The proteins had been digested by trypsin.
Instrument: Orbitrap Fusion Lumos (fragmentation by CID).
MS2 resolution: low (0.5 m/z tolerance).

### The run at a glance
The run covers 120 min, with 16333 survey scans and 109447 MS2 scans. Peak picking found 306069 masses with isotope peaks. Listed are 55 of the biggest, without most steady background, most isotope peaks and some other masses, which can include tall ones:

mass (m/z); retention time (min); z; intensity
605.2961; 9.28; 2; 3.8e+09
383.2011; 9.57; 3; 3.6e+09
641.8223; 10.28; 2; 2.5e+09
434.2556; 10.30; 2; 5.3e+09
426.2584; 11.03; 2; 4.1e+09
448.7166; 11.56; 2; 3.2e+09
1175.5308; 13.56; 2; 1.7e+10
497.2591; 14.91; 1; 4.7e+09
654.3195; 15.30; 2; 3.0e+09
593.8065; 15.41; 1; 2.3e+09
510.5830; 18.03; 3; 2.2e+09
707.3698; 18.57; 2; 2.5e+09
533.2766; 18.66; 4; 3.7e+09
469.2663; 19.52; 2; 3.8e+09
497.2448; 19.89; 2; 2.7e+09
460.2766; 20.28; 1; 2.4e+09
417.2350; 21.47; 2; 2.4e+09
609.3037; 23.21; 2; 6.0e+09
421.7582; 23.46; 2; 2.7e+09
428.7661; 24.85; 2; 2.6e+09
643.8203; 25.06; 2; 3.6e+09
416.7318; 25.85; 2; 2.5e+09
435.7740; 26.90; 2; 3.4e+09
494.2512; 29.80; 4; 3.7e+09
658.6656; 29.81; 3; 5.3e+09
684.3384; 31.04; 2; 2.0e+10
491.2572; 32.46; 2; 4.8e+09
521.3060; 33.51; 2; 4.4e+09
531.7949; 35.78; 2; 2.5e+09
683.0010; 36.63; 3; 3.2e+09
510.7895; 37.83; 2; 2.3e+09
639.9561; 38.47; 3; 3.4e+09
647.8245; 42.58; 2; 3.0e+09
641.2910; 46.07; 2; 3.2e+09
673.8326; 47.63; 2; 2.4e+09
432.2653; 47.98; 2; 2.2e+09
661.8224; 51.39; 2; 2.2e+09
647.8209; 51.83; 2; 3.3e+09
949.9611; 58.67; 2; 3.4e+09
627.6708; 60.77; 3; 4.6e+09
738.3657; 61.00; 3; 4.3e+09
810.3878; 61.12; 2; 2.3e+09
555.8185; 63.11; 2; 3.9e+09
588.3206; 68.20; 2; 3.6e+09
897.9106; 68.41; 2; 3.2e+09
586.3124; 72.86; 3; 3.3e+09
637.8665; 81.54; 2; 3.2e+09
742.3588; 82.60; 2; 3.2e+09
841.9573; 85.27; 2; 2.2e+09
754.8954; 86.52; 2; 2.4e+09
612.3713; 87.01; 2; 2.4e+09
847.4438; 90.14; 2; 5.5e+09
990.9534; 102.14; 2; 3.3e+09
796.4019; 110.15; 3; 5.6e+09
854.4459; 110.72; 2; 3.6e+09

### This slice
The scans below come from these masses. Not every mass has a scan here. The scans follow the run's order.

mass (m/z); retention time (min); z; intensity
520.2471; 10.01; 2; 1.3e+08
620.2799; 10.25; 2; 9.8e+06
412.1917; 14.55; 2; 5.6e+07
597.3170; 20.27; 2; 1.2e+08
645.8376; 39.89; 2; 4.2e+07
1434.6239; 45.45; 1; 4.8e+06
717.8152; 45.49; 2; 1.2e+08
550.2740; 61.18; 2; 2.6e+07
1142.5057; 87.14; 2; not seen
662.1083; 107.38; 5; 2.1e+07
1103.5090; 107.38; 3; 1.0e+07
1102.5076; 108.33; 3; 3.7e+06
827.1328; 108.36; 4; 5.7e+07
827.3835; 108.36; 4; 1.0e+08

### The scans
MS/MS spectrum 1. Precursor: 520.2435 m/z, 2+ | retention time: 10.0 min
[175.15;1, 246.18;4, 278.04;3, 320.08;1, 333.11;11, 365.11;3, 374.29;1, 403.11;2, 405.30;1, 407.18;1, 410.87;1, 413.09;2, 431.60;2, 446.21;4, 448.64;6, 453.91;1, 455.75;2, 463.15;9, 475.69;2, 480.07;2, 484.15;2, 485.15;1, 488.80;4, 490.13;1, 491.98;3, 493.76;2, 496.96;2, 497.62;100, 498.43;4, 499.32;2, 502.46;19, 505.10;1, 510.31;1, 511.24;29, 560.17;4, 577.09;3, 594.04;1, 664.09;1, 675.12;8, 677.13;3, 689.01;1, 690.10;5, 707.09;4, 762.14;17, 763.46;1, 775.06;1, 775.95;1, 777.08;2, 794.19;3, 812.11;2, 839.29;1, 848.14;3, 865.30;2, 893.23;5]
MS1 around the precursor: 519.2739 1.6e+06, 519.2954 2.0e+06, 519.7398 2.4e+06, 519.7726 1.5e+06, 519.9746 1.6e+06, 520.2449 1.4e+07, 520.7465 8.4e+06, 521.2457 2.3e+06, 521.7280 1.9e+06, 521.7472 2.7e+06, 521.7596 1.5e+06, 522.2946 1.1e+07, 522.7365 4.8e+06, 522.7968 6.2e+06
ID: GGYSDNLSAR (prob. 0.99)
Peak labels:
- y2, 246.18
- b3, 278.04
- y3, 333.11
- b4, 365.11
- y4, 446.21
- y8(2+), 463.15
- b5, 480.07
- parent-H2O(2+), 511.24
- y5, 560.17
- b6-NH3, 577.09
- y6, 675.12
- b7-NH3, 690.10
- b7, 707.09
- y7, 762.14
- b8, 794.19
- b9-NH3, 848.14

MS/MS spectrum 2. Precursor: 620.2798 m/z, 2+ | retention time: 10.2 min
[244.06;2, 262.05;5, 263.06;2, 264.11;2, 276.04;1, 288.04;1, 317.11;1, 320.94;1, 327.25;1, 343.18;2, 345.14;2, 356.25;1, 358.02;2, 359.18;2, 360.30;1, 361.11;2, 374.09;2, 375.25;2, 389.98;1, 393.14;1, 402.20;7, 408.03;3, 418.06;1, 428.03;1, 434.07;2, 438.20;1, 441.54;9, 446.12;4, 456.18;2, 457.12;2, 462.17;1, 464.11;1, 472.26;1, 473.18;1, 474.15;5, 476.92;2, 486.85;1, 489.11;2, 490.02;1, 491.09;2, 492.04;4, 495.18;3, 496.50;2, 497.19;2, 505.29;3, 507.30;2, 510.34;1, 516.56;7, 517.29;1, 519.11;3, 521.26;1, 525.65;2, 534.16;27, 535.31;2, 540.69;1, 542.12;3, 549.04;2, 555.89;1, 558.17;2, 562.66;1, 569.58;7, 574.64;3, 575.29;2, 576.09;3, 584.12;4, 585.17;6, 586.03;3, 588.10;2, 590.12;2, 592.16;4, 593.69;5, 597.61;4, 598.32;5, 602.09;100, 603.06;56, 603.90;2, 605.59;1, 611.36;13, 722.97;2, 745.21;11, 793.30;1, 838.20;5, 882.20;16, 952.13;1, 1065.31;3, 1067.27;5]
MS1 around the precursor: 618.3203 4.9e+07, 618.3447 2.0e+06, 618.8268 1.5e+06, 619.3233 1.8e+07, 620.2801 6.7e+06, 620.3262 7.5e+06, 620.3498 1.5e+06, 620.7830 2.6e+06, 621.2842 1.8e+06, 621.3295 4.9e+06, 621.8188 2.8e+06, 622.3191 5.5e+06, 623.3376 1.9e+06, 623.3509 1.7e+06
ID: TAGQHC(nem)DNLR (prob. 0.99)
Peak labels:
- b4, 358.02
- y3, 402.20
- y6(2+), 441.54
- b5, 495.18
- y8(2+), 534.16
- parent-H2O(2+), 611.36
- y5, 745.21
- b7, 838.20
- y6, 882.20
- b9, 1065.31
- y8, 1067.27

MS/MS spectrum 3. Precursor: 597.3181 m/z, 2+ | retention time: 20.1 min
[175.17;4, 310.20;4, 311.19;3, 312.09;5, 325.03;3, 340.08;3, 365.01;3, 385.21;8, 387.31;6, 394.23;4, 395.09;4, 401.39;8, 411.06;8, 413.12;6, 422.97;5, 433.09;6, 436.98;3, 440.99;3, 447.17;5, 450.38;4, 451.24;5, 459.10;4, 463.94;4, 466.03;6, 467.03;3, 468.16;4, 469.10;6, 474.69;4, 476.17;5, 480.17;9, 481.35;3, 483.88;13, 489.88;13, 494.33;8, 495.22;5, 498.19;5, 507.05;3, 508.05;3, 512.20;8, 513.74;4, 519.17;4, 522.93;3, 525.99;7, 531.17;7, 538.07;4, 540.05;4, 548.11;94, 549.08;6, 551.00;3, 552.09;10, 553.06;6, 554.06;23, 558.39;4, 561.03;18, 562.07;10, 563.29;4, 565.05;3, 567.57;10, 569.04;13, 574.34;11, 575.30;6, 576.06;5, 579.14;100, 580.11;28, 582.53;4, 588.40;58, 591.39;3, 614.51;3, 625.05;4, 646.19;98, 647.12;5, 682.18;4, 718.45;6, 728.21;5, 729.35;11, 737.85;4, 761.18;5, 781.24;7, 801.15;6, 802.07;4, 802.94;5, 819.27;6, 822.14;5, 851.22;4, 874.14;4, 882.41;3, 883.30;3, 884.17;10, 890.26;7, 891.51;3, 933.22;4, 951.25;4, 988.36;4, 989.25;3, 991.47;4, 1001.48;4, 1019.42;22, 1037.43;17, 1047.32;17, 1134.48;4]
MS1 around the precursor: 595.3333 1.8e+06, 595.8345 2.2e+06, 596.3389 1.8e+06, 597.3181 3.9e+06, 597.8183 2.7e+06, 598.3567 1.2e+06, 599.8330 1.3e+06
ID: RYLDGLTAER (prob. 0.90)
Peak labels:
- b3, 433.09
- y4-NH3, 459.10
- y4, 476.17
- b4-NH3, 531.17
- b4, 548.11
- b4 13C, 549.08
- parent-H2O(2+), 588.40
- y6, 646.19
- y6 13C, 647.12
- y7, 761.18
- b7, 819.27
- b8, 890.26
- b9-H2O, 1001.48
- b9, 1019.42
- y9, 1037.43

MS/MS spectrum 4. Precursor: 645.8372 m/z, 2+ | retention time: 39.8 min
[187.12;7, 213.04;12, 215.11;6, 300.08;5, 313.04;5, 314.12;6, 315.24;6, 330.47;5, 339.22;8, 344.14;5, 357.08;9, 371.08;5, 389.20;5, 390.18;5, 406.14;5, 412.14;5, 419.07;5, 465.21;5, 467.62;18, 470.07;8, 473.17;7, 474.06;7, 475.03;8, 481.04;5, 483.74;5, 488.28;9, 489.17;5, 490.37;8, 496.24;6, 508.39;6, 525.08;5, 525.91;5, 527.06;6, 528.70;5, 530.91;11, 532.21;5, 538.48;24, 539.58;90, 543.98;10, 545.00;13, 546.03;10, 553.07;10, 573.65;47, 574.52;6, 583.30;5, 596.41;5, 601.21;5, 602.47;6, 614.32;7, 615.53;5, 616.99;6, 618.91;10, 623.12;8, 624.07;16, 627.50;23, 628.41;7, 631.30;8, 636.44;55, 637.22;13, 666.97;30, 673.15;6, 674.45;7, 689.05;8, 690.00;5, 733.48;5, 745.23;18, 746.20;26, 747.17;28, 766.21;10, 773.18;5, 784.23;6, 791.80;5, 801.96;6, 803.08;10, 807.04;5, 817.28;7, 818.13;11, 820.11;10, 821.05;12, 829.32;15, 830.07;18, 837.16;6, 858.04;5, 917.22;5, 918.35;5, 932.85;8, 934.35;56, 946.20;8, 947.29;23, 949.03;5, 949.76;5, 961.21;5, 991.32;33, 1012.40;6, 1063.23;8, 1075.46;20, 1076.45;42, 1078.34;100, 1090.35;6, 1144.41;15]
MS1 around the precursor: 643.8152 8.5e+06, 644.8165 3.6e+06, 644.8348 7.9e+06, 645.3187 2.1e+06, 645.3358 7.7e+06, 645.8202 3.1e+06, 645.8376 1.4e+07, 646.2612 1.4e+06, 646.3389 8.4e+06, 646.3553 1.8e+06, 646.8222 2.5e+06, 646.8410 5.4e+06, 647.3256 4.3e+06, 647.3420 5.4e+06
ID: VLSGPAVNFSGDK (prob. 0.99)
Peak labels:
- b2, 213.04
- b3, 300.08
- b4, 357.08
- y4, 406.14
- y8(2+), 419.07
- y9(2+), 467.62
- b6, 525.08
- y11(2+), 539.58
- y5, 553.07
- parent-H2O(2+), 636.44
- y6, 666.97
- y7, 766.21
- y9, 934.35
- y10, 991.32
- b11-NH3, 1012.40
- y11, 1078.34
- b12, 1144.41

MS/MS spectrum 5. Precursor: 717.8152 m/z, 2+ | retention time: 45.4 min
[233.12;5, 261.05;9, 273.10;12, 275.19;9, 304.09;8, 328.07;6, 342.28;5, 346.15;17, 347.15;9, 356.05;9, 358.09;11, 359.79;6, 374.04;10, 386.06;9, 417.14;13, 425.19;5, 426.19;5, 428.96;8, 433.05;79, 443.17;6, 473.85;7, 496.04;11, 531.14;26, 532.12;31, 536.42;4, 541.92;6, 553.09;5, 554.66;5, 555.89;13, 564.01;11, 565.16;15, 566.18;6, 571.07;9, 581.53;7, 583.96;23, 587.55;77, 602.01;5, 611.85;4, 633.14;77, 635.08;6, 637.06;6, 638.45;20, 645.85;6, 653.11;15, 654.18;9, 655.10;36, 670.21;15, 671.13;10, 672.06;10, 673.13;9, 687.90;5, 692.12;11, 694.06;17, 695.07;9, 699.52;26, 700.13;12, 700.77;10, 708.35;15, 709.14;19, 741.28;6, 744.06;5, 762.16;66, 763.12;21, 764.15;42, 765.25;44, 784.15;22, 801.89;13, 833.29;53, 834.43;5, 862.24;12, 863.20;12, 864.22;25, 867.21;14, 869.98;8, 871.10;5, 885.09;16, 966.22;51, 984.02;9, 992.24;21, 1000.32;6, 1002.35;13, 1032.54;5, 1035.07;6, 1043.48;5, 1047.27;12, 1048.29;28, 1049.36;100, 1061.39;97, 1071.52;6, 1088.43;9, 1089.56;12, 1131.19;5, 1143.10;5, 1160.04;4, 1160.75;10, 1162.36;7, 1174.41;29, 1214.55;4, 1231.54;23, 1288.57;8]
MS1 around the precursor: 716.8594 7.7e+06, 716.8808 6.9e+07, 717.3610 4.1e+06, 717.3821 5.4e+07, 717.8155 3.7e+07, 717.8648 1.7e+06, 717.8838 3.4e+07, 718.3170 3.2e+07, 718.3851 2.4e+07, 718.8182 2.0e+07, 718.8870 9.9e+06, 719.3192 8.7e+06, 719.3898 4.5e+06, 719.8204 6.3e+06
ID: EMIC(nem)AETVEER (prob. 0.99)
Peak labels:
- b2, 261.05
- y2, 304.09
- b3-H2O, 356.05
- b3, 374.04
- y7(2+), 417.14
- y3, 433.05
- y8(2+), 531.14
- y4, 532.12
- y9(2+), 587.55
- b4, 602.01
- y5, 633.14
- y10(2+), 653.11
- b5-H2O, 655.10
- y6, 762.16
- y6 13C, 763.12
- b6-H2O, 784.15
- y7, 833.29
- y7 13C, 834.43
- b8, 1002.35
- y8, 1061.39
- b9, 1131.19
- y9, 1174.41

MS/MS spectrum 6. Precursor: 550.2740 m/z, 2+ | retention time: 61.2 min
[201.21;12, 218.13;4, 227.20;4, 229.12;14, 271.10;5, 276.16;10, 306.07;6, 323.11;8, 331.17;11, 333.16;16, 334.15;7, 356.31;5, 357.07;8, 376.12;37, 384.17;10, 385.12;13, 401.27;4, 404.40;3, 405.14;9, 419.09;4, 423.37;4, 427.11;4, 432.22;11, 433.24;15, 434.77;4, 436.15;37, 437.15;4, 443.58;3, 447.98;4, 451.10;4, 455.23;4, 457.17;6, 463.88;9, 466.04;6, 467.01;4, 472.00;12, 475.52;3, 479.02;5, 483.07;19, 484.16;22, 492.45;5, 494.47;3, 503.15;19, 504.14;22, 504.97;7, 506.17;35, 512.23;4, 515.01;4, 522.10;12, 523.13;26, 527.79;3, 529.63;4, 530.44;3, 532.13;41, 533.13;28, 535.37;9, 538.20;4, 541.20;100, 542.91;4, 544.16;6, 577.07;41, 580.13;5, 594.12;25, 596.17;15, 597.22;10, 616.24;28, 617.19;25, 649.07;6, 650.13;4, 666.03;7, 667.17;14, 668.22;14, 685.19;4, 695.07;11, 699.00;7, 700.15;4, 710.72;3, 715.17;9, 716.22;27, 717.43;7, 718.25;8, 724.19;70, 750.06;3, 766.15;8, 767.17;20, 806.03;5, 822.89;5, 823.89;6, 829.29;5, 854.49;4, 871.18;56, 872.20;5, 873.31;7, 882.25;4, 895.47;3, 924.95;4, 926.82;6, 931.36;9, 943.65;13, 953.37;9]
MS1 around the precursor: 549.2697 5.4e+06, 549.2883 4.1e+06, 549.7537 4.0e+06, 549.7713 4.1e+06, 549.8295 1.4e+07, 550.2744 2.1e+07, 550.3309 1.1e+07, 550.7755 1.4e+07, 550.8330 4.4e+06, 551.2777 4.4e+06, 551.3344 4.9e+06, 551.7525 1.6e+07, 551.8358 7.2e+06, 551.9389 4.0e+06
ID: DLFFATETR (prob. 0.99)
Peak labels:
- b2, 229.12
- y2, 276.16
- b3, 376.12
- y3, 405.14
- y7(2+), 436.15
- y4, 506.17
- b4, 523.13
- parent-H2O(2+), 541.20
- y5, 577.07
- b5, 594.12
- b6, 695.07
- y6, 724.19
- y7, 871.18
- y7 13C, 872.20

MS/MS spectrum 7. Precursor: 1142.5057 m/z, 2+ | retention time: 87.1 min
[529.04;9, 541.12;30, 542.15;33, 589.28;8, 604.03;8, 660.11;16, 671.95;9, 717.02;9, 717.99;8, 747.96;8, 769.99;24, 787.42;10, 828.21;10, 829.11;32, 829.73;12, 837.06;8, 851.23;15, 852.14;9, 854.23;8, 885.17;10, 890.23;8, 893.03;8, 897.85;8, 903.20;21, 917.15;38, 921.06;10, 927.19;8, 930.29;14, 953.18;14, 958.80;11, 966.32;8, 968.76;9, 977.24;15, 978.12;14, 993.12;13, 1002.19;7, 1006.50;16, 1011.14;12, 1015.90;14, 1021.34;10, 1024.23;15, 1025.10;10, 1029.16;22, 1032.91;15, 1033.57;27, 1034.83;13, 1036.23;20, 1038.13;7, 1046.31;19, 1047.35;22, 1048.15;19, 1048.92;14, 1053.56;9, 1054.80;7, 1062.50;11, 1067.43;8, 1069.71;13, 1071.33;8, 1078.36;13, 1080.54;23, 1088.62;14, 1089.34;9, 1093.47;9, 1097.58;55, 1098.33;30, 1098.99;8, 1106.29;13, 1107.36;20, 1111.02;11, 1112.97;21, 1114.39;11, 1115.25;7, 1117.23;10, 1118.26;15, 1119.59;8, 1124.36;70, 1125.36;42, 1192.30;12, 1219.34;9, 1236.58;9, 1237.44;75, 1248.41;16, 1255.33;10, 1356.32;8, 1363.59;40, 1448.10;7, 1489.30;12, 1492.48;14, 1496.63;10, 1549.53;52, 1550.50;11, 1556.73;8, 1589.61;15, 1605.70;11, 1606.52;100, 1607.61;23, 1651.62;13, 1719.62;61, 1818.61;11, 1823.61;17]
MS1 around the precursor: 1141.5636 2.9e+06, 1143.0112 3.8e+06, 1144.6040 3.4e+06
ID: AGSYSVLGGEDISMFHTANQEA (prob. 0.90)
Peak labels:
- b7-H2O, 660.11
- y7, 769.99
- b10-H2O, 903.20
- y8, 917.15
- y19(2+), 1034.83
- b11, 1036.23
- y20(2+), 1078.36
- y10-H2O, 1117.23
- y10-NH3, 1118.26
- b13, 1236.58
- y11, 1248.41
- y12, 1363.59
- y13, 1492.48
- y14, 1549.53
- y14 13C, 1550.50
- y15, 1606.52
- y15 13C, 1607.61
- b16, 1651.62
- y16, 1719.62
- y17, 1818.61
- b18, 1823.61

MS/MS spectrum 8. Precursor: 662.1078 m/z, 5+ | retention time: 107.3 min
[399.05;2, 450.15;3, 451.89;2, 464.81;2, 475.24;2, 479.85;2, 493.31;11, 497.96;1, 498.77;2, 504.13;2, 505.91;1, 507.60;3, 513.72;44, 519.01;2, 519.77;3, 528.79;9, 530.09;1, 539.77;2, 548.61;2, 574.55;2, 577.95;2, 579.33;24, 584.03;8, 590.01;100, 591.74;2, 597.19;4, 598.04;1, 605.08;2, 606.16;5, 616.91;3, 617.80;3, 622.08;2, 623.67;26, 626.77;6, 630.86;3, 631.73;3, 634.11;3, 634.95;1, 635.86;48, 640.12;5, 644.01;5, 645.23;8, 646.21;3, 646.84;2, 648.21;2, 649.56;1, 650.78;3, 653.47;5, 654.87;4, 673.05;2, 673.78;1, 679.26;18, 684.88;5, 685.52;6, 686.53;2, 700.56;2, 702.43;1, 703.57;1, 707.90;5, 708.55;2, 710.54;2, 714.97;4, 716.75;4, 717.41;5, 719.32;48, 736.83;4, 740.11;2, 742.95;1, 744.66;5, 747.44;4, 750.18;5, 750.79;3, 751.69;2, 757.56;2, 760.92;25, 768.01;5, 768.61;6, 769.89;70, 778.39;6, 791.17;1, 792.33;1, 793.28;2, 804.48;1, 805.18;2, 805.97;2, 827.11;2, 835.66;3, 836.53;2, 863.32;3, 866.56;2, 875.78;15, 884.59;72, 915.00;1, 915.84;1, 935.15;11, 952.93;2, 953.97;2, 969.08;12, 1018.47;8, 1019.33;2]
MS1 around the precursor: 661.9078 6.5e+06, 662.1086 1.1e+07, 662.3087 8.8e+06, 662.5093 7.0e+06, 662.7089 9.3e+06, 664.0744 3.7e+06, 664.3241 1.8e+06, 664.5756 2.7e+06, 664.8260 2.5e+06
ID: DGSFHHTC(nem)GGSLITPDWVLTAGHC(nem)ISTSR picked at isotope +1 (prob. 0.99)
Peak labels:
- y4, 450.15
- y8(2+), 493.31
- b14(3+), 513.72
- y9(2+), 528.79
- y10(2+), 579.33
- y15(3+), 590.01
- y16(3+), 623.67
- y11(2+), 635.86
- b18(3+), 679.26
- b13(2+), 719.32
- b14-H2O(2+), 760.92
- b14(2+), 769.89
- y15(2+), 884.59
- y16(2+), 935.15
- b17(2+), 969.08
- b18(2+), 1018.47

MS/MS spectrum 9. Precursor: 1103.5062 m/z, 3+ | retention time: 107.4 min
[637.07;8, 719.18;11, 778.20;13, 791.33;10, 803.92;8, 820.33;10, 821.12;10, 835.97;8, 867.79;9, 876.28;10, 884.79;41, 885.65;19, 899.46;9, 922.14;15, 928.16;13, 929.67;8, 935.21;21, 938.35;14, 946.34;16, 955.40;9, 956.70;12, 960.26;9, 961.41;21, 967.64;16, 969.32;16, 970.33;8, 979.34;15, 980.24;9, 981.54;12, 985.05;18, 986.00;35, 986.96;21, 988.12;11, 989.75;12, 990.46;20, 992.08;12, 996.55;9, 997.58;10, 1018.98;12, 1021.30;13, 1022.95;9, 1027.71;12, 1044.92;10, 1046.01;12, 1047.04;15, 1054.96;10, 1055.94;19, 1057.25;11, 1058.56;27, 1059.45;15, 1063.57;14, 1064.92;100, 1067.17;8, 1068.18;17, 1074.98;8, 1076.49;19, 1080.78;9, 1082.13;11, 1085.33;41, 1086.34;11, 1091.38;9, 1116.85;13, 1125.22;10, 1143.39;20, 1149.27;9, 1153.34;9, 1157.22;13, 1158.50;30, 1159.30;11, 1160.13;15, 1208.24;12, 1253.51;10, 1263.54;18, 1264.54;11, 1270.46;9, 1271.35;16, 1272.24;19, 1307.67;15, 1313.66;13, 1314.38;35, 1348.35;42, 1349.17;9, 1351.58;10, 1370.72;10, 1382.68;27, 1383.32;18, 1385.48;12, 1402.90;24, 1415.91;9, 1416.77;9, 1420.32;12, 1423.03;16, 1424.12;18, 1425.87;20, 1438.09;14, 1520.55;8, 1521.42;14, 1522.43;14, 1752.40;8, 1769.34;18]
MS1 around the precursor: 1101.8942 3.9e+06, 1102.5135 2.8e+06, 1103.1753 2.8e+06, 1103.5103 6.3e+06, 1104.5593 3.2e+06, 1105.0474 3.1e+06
ID: DGSFHHTC(nem)GGSLITPDWVLTAGHC(nem)ISTSR picked at isotope +3 (prob. 0.99)
Peak labels:
- y6, 791.33
- y14(2+), 835.97
- y15(2+), 884.79
- y16(2+), 935.21
- b19(2+), 1074.98
- y11, 1270.46
- b14-H2O, 1520.55

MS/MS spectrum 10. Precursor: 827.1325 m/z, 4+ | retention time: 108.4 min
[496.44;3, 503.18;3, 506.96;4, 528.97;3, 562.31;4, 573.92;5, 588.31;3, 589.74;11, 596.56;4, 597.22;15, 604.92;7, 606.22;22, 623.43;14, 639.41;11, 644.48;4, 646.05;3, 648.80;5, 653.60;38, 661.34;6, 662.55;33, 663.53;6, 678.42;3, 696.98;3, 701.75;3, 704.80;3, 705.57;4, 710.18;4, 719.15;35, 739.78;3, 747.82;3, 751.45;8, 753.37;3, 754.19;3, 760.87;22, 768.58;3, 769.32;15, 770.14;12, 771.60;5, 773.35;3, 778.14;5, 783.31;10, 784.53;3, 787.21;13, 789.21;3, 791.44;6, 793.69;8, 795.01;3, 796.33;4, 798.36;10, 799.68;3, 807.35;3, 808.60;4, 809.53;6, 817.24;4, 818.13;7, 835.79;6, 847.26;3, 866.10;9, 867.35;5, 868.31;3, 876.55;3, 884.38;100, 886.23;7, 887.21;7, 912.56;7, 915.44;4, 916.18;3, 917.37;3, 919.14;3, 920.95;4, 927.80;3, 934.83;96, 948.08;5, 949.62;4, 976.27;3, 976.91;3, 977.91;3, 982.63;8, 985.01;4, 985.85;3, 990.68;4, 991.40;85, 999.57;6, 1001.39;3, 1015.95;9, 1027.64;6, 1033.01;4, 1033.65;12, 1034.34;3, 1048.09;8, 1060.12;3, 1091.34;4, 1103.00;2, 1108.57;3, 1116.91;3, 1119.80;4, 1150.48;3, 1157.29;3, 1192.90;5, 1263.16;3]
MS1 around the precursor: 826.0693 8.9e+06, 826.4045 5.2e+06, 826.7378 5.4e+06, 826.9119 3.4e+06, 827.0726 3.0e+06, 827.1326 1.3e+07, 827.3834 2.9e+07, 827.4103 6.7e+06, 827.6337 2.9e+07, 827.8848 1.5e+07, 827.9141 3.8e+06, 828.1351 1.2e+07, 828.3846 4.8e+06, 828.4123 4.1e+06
ID: DGSFHHTC(nem)GGSLITPDWVLTAGHC(nem)ISTSR (prob. 0.99)
Peak labels:
- b11(2+), 606.22
- b12(2+), 662.55
- b13(2+), 719.15
- b14-H2O(2+), 760.87
- y6, 791.44
- y15(2+), 884.38
- y16(2+), 934.83
- y17-H2O(2+), 982.63
- y17(2+), 991.40
- y18(2+), 1048.09

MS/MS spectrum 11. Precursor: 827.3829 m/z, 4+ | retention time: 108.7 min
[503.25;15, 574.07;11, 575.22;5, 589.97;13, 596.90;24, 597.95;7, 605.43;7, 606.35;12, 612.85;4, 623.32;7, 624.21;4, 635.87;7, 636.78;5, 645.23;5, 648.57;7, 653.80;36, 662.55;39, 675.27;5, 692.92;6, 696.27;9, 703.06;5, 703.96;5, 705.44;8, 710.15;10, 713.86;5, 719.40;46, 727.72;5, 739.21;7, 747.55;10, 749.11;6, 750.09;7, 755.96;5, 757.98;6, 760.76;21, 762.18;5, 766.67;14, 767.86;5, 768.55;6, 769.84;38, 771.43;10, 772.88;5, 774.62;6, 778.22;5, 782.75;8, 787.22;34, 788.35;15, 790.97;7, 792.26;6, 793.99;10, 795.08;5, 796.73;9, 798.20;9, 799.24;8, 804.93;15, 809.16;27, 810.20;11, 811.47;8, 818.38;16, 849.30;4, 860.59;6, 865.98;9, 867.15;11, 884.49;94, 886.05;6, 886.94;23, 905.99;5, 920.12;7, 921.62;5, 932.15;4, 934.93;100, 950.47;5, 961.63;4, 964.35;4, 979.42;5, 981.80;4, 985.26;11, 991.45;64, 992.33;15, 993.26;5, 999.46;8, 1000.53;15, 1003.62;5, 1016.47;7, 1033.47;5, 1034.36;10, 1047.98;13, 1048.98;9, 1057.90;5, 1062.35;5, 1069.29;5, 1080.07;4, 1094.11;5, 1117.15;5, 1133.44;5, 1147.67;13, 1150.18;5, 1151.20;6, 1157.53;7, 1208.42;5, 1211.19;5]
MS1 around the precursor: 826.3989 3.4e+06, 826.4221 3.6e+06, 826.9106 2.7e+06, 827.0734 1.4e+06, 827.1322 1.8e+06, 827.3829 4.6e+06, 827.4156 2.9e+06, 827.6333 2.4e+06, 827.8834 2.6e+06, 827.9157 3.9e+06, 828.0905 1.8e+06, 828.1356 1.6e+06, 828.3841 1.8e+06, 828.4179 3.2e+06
ID: DGSFHHTC(nem)GGSLITPDWVLTAGHC(nem)ISTSR picked at isotope +1 (prob. 0.99)
Peak labels:
- b11(2+), 606.35
- b13(2+), 719.40
- b14(2+), 769.84
- b15(2+), 818.38
- b16-H2O(2+), 867.15
- y15(2+), 884.49
- y16(2+), 934.93
- y8, 985.26
- y17(2+), 991.45
- y18(2+), 1047.98
- y10, 1157.53

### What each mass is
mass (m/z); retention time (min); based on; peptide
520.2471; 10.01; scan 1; GGYSDNLSAR
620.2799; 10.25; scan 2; TAGQHC(nem)DNLR
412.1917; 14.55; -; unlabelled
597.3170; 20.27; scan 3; RYLDGLTAER
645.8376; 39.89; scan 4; VLSGPAVNFSGDK
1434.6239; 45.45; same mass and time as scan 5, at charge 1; EMIC(nem)AETVEER
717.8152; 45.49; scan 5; EMIC(nem)AETVEER
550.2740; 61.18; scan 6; DLFFATETR
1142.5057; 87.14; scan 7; AGSYSVLGGEDISMFHTANQEA
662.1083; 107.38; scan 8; DGSFHHTC(nem)GGSLITPDWVLTAGHC(nem)ISTSR picked at isotope +1
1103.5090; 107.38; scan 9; DGSFHHTC(nem)GGSLITPDWVLTAGHC(nem)ISTSR picked at isotope +3
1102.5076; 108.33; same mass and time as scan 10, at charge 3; DGSFHHTC(nem)GGSLITPDWVLTAGHC(nem)ISTSR
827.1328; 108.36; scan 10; DGSFHHTC(nem)GGSLITPDWVLTAGHC(nem)ISTSR
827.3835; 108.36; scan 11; DGSFHHTC(nem)GGSLITPDWVLTAGHC(nem)ISTSR picked at isotope +1